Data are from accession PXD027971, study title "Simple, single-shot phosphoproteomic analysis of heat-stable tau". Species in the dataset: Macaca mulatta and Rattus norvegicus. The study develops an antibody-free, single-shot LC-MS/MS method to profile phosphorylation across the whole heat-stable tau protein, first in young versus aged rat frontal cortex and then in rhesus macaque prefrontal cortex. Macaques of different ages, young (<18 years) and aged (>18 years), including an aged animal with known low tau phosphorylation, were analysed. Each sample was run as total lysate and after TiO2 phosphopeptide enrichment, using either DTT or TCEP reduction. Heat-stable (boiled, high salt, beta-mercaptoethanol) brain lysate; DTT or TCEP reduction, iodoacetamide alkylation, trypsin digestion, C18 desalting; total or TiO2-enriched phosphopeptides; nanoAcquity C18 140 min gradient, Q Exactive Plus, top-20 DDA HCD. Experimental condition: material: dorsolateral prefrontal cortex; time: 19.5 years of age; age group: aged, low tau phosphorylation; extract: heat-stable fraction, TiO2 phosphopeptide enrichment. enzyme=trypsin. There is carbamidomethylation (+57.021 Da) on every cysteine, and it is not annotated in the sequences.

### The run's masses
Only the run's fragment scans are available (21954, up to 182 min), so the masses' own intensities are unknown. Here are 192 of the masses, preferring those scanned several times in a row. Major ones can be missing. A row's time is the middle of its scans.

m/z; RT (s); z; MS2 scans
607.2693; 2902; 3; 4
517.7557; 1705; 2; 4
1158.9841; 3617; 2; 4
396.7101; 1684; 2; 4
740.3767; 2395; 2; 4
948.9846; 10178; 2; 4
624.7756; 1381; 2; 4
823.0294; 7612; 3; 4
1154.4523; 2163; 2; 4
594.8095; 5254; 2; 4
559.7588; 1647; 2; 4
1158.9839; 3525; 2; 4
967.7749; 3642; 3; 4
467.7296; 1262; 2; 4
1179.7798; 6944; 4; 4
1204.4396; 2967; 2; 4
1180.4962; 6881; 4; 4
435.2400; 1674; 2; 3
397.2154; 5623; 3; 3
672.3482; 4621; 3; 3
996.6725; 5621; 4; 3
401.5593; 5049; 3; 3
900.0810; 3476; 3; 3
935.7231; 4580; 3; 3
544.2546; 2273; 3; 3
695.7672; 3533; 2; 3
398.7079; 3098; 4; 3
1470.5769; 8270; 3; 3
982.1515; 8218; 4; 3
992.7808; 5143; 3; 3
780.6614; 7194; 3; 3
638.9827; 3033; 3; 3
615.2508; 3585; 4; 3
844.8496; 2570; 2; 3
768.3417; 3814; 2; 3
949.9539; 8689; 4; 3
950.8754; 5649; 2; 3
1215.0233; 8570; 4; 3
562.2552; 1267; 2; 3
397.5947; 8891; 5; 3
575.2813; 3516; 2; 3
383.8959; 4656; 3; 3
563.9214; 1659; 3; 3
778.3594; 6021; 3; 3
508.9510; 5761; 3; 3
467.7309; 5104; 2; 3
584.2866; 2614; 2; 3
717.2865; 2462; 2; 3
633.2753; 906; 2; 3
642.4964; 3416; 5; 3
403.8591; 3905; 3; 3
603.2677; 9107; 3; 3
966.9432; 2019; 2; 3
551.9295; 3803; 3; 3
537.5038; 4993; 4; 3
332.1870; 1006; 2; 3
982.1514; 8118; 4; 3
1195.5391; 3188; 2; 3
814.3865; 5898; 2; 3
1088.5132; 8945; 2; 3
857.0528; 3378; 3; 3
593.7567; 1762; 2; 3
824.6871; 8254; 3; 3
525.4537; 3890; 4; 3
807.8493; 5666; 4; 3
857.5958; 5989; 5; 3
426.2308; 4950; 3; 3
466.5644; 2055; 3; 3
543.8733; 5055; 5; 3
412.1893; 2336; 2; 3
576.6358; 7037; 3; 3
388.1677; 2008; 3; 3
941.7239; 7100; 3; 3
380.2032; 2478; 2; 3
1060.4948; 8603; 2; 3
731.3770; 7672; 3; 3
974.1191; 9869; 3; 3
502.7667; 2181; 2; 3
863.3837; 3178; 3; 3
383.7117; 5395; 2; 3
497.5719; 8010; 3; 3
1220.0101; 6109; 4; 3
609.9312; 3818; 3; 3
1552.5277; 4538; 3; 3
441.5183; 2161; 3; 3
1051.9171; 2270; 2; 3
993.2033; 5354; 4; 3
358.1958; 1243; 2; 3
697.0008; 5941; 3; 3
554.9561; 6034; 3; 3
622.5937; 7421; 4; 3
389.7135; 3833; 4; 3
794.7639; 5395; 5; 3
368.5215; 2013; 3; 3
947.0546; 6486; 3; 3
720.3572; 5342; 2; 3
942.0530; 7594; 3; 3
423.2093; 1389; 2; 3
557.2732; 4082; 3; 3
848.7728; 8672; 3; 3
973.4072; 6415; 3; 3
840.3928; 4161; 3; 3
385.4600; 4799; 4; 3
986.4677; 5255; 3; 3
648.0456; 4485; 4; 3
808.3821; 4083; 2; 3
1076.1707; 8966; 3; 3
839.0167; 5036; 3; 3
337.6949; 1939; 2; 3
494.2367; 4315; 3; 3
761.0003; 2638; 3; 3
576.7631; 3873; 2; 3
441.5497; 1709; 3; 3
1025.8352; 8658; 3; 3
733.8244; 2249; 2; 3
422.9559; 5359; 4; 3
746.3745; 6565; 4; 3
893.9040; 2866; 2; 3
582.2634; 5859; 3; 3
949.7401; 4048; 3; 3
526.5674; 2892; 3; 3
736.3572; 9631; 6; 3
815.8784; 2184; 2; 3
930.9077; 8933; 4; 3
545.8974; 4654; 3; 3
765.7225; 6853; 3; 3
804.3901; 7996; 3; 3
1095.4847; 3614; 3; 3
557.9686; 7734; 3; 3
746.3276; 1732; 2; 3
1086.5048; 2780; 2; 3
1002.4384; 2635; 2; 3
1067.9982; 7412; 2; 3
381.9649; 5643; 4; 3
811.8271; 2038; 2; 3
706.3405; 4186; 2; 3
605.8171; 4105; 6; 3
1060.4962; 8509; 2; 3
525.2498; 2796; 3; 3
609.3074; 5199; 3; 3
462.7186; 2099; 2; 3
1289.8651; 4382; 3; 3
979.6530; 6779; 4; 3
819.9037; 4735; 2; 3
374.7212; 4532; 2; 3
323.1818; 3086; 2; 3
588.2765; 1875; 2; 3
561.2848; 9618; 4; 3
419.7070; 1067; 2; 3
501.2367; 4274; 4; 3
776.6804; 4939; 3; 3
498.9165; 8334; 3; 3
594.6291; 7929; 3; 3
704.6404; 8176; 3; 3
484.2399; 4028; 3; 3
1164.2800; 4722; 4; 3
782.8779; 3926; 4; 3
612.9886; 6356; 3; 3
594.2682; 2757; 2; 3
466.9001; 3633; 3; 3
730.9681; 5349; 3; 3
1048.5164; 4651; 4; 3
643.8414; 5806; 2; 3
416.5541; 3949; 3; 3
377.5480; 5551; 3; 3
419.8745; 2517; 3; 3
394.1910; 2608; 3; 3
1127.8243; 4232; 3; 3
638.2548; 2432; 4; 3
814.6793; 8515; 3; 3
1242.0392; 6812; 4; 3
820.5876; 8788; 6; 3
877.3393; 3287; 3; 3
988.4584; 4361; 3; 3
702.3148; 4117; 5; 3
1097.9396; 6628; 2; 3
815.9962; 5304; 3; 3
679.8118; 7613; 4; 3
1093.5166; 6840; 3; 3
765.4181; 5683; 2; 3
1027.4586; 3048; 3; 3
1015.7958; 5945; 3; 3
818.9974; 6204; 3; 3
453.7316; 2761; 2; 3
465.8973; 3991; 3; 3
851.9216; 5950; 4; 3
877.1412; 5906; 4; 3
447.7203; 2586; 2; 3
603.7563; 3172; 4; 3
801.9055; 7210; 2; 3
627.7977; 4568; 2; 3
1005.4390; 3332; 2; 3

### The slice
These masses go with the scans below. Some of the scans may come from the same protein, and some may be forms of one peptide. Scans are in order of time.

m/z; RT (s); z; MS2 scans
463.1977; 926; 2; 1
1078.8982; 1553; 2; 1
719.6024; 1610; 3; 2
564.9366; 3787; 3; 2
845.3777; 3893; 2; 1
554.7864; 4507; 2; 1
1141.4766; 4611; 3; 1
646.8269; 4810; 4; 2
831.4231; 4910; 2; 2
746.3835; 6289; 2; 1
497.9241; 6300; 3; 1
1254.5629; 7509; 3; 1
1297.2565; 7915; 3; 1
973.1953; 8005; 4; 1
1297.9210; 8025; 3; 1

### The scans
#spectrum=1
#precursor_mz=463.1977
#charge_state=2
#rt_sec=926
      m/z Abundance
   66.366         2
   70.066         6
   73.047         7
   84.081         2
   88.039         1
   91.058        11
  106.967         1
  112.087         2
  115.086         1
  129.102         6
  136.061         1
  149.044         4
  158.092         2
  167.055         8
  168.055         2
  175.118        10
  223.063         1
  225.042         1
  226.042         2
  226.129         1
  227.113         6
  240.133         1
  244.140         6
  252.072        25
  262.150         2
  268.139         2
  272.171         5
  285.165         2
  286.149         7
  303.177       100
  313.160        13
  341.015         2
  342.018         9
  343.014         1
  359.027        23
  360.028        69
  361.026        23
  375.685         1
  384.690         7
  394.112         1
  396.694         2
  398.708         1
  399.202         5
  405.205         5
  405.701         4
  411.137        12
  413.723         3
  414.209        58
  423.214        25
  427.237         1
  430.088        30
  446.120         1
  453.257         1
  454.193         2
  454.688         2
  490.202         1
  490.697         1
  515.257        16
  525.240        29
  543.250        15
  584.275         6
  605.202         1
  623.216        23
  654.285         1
Rank 1: SRS(+79.97)PDQR, 0.98
Fragment matches: 303.177 -> y2; 414.209 -> parent-98^2; 525.240 -> b5-98; 623.216 -> b5; 515.257 -> y4; 313.160 -> b3-98; 411.137 -> b3; 175.118 -> y1; 286.149 -> y2-17; 70.066 -> P immonium; 244.140 -> b2; 584.275 -> y5-98; 227.113 -> b2-17; 285.165 -> y2-18; 158.092 -> y1-17; 112.087 -> R-17 immonium; 454.193 -> parent-18^2; 454.688 -> parent-17^2; 226.129 -> b2-18; 394.112 -> b3-17; 605.202 -> b5-18; 88.039 -> D immonium

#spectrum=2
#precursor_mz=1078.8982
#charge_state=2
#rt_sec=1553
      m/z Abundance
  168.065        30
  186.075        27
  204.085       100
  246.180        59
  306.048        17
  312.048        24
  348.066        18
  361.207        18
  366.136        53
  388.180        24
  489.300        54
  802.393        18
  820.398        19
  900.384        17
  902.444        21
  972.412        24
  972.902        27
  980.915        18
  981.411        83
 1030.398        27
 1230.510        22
Rank 1: S(+79.97)GKNSQEDS(+79.97)EDSEDKDVK, 0.15; SGKNS(+79.97)QEDS(+79.97)EDSEDKDVK, 0.10; S(+79.97)GKNSQEDSEDS(+79.97)EDKDVK, 0.10; S(+79.97)GKNS(+79.97)QEDSEDSEDKDVK, 0.10
These differ only in where the modification sits.
Fragment matches for the leading candidate: 246.180 -> y2; 489.300 -> y4; 820.398 -> y7; 802.393 -> y7-18; 361.207 -> y3

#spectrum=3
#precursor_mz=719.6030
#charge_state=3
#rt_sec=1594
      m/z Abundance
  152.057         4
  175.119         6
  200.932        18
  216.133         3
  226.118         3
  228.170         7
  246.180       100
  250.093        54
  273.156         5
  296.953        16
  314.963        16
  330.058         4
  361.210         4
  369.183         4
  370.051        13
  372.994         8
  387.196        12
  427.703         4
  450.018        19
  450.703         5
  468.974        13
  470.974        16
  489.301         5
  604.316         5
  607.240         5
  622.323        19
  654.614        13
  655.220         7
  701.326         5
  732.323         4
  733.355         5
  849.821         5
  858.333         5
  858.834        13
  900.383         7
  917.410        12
Rank 1: SGKNSQEDS(+79.97)EDS(+79.97)EDKDVK, 0.65; SGKNS(+79.97)QEDSEDS(+79.97)EDKDVK, 0.15
These differ only in where the modification sits.
Fragment matches for the leading candidate: 246.180 -> y2; 387.196 -> b4; 917.410 -> y8-98; 900.383 -> y7; 228.170 -> y2-18; 849.821 -> b15-98^2; 489.301 -> y4; 273.156 -> b3; 607.240 -> y10-98^2; 369.183 -> b4-18; 361.210 -> y3

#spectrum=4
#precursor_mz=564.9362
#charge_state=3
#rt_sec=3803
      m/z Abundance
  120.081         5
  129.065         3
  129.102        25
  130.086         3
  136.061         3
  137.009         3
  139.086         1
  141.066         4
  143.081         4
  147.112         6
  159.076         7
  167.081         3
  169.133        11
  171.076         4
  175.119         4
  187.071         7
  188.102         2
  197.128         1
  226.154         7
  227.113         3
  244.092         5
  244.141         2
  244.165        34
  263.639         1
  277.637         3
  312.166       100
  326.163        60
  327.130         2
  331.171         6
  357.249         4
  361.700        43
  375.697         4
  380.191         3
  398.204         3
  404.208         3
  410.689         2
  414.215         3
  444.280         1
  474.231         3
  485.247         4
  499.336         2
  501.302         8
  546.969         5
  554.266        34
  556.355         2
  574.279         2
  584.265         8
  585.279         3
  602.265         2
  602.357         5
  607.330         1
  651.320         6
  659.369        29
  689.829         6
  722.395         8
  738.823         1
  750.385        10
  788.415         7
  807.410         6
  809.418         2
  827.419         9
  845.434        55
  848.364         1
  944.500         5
Rank 1: SRSPGS(+79.97)PVGEGTGSLPK, 0.99
Fragment matches: 326.163 -> b7-98^2; 845.434 -> y9; 554.266 -> b6-98; 244.165 -> y2; 659.369 -> y7; 129.102 -> y1-18; 169.133 -> internal-PV-28; 750.385 -> b8-98; 827.419 -> y9-18; 501.302 -> y5; 226.154 -> y2-18; 187.071 -> internal-GE; 788.415 -> y8; 159.076 -> internal-GT; 807.410 -> b9-98; 147.112 -> y1; 651.320 -> b7-98; 331.171 -> b3; 244.092 -> internal-GEG; 944.500 -> y10; 375.697 -> b8-98^2; 357.249 -> y3; 141.066 -> internal-GT-18; 485.247 -> b5; 414.215 -> y9-18^2; 227.113 -> b2-17; 130.086 -> y1-17; 404.208 -> b9-98^2; 277.637 -> b6-98^2; 244.141 -> b2; 848.364 -> b8; 197.128 -> internal-PV; 444.280 -> y4

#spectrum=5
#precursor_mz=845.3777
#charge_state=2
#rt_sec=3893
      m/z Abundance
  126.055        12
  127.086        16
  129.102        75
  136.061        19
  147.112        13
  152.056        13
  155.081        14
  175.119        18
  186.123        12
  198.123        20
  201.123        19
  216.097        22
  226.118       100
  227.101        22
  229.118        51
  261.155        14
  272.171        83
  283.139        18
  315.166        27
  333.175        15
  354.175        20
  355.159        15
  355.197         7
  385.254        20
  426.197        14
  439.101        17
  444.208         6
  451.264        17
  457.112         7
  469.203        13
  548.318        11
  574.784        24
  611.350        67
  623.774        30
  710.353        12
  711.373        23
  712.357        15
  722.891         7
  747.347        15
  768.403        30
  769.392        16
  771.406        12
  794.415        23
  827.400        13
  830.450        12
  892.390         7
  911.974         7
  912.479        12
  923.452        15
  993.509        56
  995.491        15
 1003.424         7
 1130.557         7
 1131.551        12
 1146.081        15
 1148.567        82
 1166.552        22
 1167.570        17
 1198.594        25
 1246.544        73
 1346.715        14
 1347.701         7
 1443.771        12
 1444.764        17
Rank 1: LDSQPQENS(+79.97)PELPR, 0.99
Fragment matches: 272.171 -> y2; 1148.567 -> y10-98; 1246.544 -> y10; 611.350 -> y5; 229.118 -> b2; 623.774 -> y10^2; 574.784 -> y10-98^2; 794.415 -> y7-98; 354.175 -> internal-QPQ; 385.254 -> y3; 201.123 -> a2; 175.119 -> y1; 355.159 -> internal-PQE; 923.452 -> y8-98; 426.197 -> b4-18; 469.203 -> internal-PQEN; 892.390 -> y7; 1003.424 -> y8-18; 444.208 -> b4

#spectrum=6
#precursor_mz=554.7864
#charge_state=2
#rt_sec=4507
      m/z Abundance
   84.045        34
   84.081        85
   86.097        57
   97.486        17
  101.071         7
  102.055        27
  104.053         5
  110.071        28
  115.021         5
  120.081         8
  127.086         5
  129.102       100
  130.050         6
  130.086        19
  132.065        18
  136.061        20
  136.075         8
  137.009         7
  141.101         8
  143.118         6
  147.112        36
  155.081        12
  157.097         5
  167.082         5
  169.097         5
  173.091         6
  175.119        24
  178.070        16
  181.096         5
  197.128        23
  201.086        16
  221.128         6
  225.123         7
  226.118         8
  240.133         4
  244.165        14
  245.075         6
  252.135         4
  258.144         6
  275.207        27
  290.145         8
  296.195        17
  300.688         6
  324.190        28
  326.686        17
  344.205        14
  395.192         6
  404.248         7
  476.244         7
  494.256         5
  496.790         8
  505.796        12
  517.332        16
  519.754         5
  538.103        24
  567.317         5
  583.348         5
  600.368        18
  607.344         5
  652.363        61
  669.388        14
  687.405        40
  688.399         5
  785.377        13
Rank 1: (-17.03)-QLVST(+79.97)LEKK, 0.95
Fragment matches: 129.102 -> y1-18; 84.081 -> K-17 immonium; 86.097 -> L/I immonium; 687.405 -> y6-98; 147.112 -> y1; 84.045 -> a1; 324.190 -> b3; 102.055 -> E immonium; 275.207 -> y2; 197.128 -> a2; 130.086 -> y1-17; 600.368 -> y5-98; 296.195 -> a3; 517.332 -> y4; 344.205 -> y6-98^2; 785.377 -> y6; 505.796 -> parent-98^2; 404.248 -> y3; 225.123 -> b2; 101.071 -> Q immonium; 300.688 -> y5-98^2; 494.256 -> b5-98; 607.344 -> b6-98

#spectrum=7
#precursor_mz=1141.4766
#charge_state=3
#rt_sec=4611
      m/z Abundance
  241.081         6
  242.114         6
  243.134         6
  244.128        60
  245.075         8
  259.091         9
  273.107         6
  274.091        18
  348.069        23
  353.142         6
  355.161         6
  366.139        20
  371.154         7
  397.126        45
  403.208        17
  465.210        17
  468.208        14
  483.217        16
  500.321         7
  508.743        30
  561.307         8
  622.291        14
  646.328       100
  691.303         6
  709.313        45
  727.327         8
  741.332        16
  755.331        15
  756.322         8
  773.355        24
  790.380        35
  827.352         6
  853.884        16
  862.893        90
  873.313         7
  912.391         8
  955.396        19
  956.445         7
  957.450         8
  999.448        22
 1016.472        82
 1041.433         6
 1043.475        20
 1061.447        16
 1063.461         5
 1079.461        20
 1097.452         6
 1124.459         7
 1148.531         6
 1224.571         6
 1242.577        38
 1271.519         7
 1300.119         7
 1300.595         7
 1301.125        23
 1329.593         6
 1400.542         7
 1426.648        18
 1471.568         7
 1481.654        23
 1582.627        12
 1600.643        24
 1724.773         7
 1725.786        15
Rank 1: LEEGVAS(+79.97)DEETEEAEPGSGPSPEPEGSPPAHPQ, 0.60; LEEGVASDEET(+79.97)EEAEPGSGPSPEPEGSPPAHPQ, 0.30
These differ only in where the modification sits.
Fragment matches for the leading candidate: 646.328 -> y6; 862.893 -> y18^2; 1016.472 -> y10; 244.128 -> y2; 1242.577 -> y12; 790.380 -> y8; 508.743 -> y10^2; 773.355 -> y8-17; 1600.643 -> b15-98; 999.448 -> y10-17; 1426.648 -> y14; 403.208 -> internal-PPAH; 483.217 -> internal-PGSGPS; 853.884 -> y18-18^2; 1725.786 -> y18 M+1; 468.208 -> internal-PEGSP; 259.091 -> internal-EE; 245.075 -> internal-DE; 912.391 -> b9-98; 371.154 -> internal-EPGS; 1724.773 -> y18; 1271.519 -> b12-98; 1400.542 -> b13-98; 243.134 -> b2; 1041.433 -> b10-98; 1329.593 -> y13; 242.114 -> internal-PGS; 1224.571 -> y12-18; 355.161 -> internal-AEPG; 241.081 -> internal-EE-18

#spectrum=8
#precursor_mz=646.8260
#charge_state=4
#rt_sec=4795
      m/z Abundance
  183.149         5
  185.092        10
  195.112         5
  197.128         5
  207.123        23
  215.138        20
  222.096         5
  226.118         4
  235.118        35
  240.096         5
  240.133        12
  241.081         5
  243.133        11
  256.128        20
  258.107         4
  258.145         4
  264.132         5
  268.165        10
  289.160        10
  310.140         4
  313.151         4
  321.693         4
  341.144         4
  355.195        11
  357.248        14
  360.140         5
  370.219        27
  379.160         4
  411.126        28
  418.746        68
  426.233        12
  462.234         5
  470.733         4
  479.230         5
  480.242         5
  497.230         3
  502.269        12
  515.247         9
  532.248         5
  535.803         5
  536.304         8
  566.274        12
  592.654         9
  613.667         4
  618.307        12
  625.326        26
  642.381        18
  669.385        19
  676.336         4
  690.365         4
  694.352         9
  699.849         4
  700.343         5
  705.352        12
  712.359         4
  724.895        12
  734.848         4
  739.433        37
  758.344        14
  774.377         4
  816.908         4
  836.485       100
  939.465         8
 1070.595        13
Rank 1: EQKEKS(+79.97)PPDQPAVPHPPPSTPIK, 0.90
Fragment matches: 836.485 -> y8; 418.746 -> y8^2; 739.433 -> y7; 235.118 -> internal-PH; 370.219 -> y7^2; 625.326 -> b5-18; 207.123 -> internal-PH-28; 669.385 -> y13^2; 642.381 -> y6; 357.248 -> y3; 1070.595 -> y10; 240.133 -> internal-KE-18; 724.895 -> y14-17^2; 185.092 -> b3-17^2; 268.165 -> internal-PAV; 515.247 -> b4; 535.803 -> y10^2; 240.096 -> b2-18; 241.081 -> b2-17; 197.128 -> internal-VP; 480.242 -> internal-PPPST; 195.112 -> internal-PP; 321.693 -> y6^2; 341.144 -> internal-PDQ; 258.107 -> b2; 712.359 -> b6-98; 226.118 -> internal-QP; 310.140 -> internal-PPD; 258.145 -> internal-KE; 497.230 -> b4-18

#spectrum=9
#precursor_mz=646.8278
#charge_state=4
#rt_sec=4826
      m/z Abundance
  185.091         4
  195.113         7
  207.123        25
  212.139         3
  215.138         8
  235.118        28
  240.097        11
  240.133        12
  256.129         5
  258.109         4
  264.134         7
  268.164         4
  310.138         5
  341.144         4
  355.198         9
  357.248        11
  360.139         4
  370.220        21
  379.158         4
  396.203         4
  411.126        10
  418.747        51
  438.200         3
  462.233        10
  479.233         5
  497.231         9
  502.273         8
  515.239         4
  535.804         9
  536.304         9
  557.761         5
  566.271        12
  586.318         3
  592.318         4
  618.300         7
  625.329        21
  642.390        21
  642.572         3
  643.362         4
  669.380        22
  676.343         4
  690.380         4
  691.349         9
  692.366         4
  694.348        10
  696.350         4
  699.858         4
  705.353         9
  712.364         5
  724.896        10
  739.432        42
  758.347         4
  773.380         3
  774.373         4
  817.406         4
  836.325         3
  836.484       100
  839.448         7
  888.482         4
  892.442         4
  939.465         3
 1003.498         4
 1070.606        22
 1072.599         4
Same precursor as scan 8. Recurring here: that scan's y3, y7, y7^2, y8, y8^2, y10, y10^2 and y13^2.
Rank 1: EQKEKS(+79.97)PPDQPAVPHPPPSTPIK, 0.90
Fragment matches: 836.484 -> y8; 418.747 -> y8^2; 739.432 -> y7; 235.118 -> internal-PH; 207.123 -> internal-PH-28; 1070.606 -> y10; 669.380 -> y13^2; 625.329 -> b5-18; 370.220 -> y7^2; 240.097 -> b2-18; 357.248 -> y3; 724.896 -> y14-17^2; 536.304 -> y10^2 M+1; 535.804 -> y10^2; 497.231 -> b4-18; 502.273 -> internal-PAVPH; 839.448 -> y16^2; 195.113 -> internal-PP; 310.138 -> internal-PPD; 712.364 -> b6-98; 268.164 -> internal-PAV; 185.091 -> b3-17^2; 258.109 -> b2; 592.318 -> y17^3; 341.144 -> internal-PDQ; 515.239 -> b4; 642.572 -> parent-17^4; 438.200 -> internal-PPDQ

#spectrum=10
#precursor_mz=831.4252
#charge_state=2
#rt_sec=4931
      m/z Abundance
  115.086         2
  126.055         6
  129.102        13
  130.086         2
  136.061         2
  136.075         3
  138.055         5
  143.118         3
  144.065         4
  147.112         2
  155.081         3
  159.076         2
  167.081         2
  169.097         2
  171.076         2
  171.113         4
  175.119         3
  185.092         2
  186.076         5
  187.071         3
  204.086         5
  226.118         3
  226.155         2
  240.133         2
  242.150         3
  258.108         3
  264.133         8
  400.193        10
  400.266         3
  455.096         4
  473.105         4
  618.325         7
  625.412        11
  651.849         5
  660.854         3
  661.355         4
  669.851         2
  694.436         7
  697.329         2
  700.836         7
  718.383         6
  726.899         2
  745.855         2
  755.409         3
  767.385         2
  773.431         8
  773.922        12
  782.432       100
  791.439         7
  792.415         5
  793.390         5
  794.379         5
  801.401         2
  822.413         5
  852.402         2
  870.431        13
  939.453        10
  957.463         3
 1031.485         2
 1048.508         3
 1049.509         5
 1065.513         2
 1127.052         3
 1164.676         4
Rank 1: RAGDLLEDS(+79.97)PKRPK, 0.99
Fragment matches: 782.432 -> parent-98^2; 129.102 -> y1-18; 870.431 -> b8; 625.412 -> y5; 939.453 -> b9-98; 400.193 -> b4; 694.436 -> y6-98; 700.836 -> b12-18^2; 792.415 -> y6; 822.413 -> parent-18^2; 661.355 -> b12-98^2 M+1; 1164.676 -> y10-98; 660.854 -> b12-98^2; 755.409 -> b7; 400.266 -> y3; 147.112 -> y1; 226.155 -> y2-18; 130.086 -> y1-17

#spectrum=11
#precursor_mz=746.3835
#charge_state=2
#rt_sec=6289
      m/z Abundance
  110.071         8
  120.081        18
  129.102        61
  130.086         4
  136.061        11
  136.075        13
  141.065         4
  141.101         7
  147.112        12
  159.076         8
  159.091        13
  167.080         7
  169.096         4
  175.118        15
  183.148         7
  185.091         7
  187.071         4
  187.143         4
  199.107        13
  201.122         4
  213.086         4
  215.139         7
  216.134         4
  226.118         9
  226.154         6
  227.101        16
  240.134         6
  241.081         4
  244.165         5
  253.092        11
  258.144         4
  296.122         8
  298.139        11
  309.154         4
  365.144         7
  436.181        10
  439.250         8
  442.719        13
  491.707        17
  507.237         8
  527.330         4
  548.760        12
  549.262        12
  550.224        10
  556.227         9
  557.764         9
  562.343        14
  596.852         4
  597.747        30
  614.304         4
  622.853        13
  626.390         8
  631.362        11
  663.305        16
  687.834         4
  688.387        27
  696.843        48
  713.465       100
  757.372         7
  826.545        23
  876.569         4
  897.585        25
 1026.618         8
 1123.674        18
Rank 1: GGSS(+79.97)PEALPSLLKR, 0.95
Fragment matches: 713.465 -> y6; 897.585 -> y8; 826.545 -> y7; 1123.674 -> y10; 175.118 -> y1; 562.343 -> y10^2; 298.139 -> internal-PEA; 1026.618 -> y9; 596.852 -> y11-98^2

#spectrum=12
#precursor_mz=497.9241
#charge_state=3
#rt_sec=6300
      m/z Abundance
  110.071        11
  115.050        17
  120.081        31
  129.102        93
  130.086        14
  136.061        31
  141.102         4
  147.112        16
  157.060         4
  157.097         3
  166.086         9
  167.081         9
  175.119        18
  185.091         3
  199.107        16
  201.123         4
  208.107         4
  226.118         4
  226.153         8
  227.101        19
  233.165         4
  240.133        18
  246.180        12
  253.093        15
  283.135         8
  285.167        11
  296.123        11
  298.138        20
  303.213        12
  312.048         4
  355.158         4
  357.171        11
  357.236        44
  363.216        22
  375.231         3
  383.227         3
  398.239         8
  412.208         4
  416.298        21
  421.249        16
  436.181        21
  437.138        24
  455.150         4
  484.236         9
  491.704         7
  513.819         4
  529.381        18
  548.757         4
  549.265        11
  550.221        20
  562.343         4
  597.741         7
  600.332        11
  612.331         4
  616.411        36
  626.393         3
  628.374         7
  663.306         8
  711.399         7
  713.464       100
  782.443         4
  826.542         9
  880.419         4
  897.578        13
The same neutral mass as scan 11, at another charge and at about the same time. The peaks in common include scan 11's y1, y6, y7, y8 and y10^2.
Rank 1: GGSS(+79.97)PEALPSLLKR, 0.75; GGS(+79.97)SPEALPSLLKR, 0.25
These differ only in where the modification sits.
Fragment matches for the leading candidate: 713.464 -> y6; 357.236 -> y6^2; 616.411 -> y5; 416.298 -> y3; 298.138 -> internal-PEA; 175.119 -> y1; 529.381 -> y4; 115.050 -> b2; 897.578 -> y8; 303.213 -> y2; 826.542 -> y7; 513.819 -> y9^2; 562.343 -> y10^2

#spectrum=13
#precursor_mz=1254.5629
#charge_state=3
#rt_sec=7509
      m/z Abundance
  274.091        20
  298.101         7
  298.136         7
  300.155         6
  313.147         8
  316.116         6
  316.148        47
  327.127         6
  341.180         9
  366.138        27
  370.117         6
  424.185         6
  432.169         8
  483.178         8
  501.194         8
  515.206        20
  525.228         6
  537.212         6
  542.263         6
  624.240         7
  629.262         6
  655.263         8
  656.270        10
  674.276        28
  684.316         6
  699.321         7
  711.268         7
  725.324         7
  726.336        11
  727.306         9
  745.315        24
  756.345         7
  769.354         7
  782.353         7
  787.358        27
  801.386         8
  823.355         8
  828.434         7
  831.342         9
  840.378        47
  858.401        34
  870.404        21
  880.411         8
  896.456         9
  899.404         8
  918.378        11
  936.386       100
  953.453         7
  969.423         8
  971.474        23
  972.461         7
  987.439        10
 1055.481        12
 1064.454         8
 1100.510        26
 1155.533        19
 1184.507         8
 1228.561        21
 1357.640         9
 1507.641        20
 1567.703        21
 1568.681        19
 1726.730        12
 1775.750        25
Rank 1: LAGDMGELALEGAEGQVEGSAPDKEAGNQPQSSDGTASS with an M+1 precursor, 0.85
Fragment matches: 936.386 -> y10; 840.378 -> b9-18; 858.401 -> b9; 674.276 -> b7; 787.358 -> b8; 1100.510 -> b11; 1775.750 -> y18; 971.474 -> b10; 1228.561 -> b13; 515.206 -> internal-PQSSD; 918.378 -> y10-18; 656.270 -> b7-18; 831.342 -> y17-17^2; 341.180 -> internal-PDK; 1357.640 -> b14; 1064.454 -> y11; 313.147 -> internal-PQS; 953.453 -> b10-18; 769.354 -> b8-18; 624.240 -> y7; 782.353 -> y16^2; 711.268 -> y8; 537.212 -> y6; 300.155 -> internal-GEL

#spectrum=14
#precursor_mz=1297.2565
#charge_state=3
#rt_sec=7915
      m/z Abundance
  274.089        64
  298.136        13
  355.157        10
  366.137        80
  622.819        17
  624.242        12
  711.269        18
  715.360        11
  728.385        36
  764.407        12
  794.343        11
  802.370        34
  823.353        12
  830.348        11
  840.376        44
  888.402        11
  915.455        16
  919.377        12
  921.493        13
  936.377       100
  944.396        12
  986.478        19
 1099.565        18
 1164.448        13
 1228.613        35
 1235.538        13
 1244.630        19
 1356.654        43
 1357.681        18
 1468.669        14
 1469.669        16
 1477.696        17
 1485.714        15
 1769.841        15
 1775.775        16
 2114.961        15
Rank 1: KLAGDMGELALEGAEGQVEGSAPDKEAGNQPQSSDGTASS with an M+1 precursor, 0.30; KLAGDMGELALEGAEGQ(+0.98)VEGSAPDKEAGNQPQSSDGTASS, 0.30; KLAGDMGELALEGAEGQVEGSAPDKEAGN(+0.98)QPQSSDGTASS, 0.10; KLAGDMGELALEGAEGQVEGSAPDKEAGNQ(+0.98)PQSSDGTASS, 0.05
Fragment matches for the leading candidate: 936.377 -> y10; 1356.654 -> b14; 1228.613 -> b12; 802.370 -> b8; 986.478 -> b10; 711.269 -> y8; 1099.565 -> b11; 1775.775 -> y18; 915.455 -> b9; 1485.714 -> b15; 1769.841 -> b18; 1468.669 -> b30-17^2; 1235.538 -> y13; 624.242 -> y7; 919.377 -> y10-17; 888.402 -> y18^2

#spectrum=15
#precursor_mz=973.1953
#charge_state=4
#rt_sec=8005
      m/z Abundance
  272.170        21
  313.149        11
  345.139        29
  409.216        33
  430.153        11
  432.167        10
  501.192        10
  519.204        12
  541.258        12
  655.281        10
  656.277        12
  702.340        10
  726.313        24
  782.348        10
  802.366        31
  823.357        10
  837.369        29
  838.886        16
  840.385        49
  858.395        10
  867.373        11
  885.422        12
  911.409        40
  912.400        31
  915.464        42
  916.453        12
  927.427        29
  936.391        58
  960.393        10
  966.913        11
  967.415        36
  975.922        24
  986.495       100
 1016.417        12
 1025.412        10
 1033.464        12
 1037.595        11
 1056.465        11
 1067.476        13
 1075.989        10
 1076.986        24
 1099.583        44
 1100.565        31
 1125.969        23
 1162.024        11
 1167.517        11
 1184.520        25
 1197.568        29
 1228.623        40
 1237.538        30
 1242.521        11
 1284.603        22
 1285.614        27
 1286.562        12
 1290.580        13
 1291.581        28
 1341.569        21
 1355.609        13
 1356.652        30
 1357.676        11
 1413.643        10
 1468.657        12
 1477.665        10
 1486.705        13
Rank 1: KLAGDMGELALEGAEGQVEGSAPDKEAGNQPQSSDGTASS with an M+1 precursor, 0.30; KLAGDMGELALEGAEGQ(+0.98)VEGSAPDKEAGNQPQSSDGTASS, 0.10
The extra dalton could be deamidation or an isotope peak.
Fragment matches for the leading candidate: 986.495 -> b10; 936.391 -> y10; 1099.583 -> b11; 915.464 -> b9; 1228.623 -> b12; 967.415 -> y20^2; 802.366 -> b8; 345.139 -> internal-EGSA; 541.258 -> internal-PDKEA; 885.422 -> b27^3; 519.204 -> y6-18; 313.149 -> internal-PQS; 782.348 -> y16^2

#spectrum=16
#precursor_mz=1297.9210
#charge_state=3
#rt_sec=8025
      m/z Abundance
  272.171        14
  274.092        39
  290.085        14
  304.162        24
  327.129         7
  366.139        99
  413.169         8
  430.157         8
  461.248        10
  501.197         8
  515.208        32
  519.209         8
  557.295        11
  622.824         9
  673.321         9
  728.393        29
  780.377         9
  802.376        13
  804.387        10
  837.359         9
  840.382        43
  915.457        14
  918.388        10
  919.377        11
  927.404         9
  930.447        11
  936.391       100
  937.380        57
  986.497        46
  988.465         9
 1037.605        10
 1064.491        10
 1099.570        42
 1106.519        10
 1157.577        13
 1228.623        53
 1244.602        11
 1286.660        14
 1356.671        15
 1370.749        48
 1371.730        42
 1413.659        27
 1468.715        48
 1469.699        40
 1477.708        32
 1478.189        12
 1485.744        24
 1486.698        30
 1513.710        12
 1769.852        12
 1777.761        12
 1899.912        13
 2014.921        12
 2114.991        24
Rank 1: KLAGDMGELALEGAEGQ(+0.98)VEGSAPDKEAGNQPQSSDGTASS with an M+2 precursor, 0.60; KLAGDMGELALEGAEGQVEGSAPDKEAGN(+0.98)QPQSSDGTASS with an M+2 precursor, 0.25
Fragment matches for the leading candidate: 936.391 -> y10; 1228.623 -> b12; 1468.715 -> b15-17; 986.497 -> b10; 1099.570 -> b11; 515.208 -> internal-PQSSD; 1477.708 -> b30^2; 1413.659 -> b29^2; 1485.744 -> b15; 2114.991 -> b22; 1356.671 -> b14; 915.457 -> b9; 1899.912 -> b19; 802.376 -> b8; 919.377 -> y10-17; 918.388 -> y10-18; 1106.519 -> b23^2; 673.321 -> b7; 519.209 -> y6-18

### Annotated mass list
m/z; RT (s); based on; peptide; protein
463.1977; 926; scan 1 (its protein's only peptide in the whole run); SRS(+79.97)PDQR; TJP1 (rests on one peptide)
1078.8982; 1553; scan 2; S(+79.97)GKNSQEDS(+79.97)EDSEDKDVK (only a guess); NUCKS1, if the peptide is right
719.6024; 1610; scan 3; SGKNSQEDS(+79.97)EDS(+79.97)EDKDVK (site uncertain); NUCKS1
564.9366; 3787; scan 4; SRSPGS(+79.97)PVGEGTGSLPK; ADD1
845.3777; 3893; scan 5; LDSQPQENS(+79.97)PELPR; TRAFD1
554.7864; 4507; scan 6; (-17.03)-QLVST(+79.97)LEKK; MYH14
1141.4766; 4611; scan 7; LEEGVAS(+79.97)DEETEEAEPGSGPSPEPEGSPPAHPQ (site uncertain); MYH14
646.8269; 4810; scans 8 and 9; EQKEKS(+79.97)PPDQPAVPHPPPSTPIK; ADD1
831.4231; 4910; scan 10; RAGDLLEDS(+79.97)PKRPK; HDGF
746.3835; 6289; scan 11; GGSS(+79.97)PEALPSLLKR; MACF1
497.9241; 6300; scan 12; GGSS(+79.97)PEALPSLLKR (site uncertain); MACF1
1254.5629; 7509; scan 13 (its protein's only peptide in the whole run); LAGDMGELALEGAEGQVEGSAPDKEAGNQPQSSDGTASS with an M+1 precursor; PKIG (rests on one peptide)
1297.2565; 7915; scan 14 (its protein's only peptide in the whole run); KLAGDMGELALEGAEGQVEGSAPDKEAGNQPQSSDGTASS with an M+1 precursor (only a guess); PKIG, if the peptide is right (rests on one peptide)
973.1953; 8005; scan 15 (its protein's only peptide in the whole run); KLAGDMGELALEGAEGQVEGSAPDKEAGNQPQSSDGTASS with an M+1 precursor (only a guess); PKIG, if the peptide is right (rests on one peptide)
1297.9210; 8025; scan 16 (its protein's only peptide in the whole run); KLAGDMGELALEGAEGQ(+0.98)VEGSAPDKEAGNQPQSSDGTASS with an M+2 precursor (uncertain); PKIG (rests on one peptide)

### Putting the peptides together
- Scans 4, 8 and 9: 2 peptides of Alpha-adducin (ADD1, G7MFT4). These scans cover residues 353-369 and 626-648 of its 768 residues.
- Scans 6 and 7: 2 peptides of Myosin heavy chain 14 (MYH14, F7HPP8). These scans cover residues 1499-1507 and 2003-2035 of its 2035 residues.
- Scans 13 and 16: 2 peptides of cAMP-dependent protein kinase inhibitor (PKIG, F7CBH9). These scans cover residues 37-76 of its 76 residues. Scans 14 and 15 may belong here too.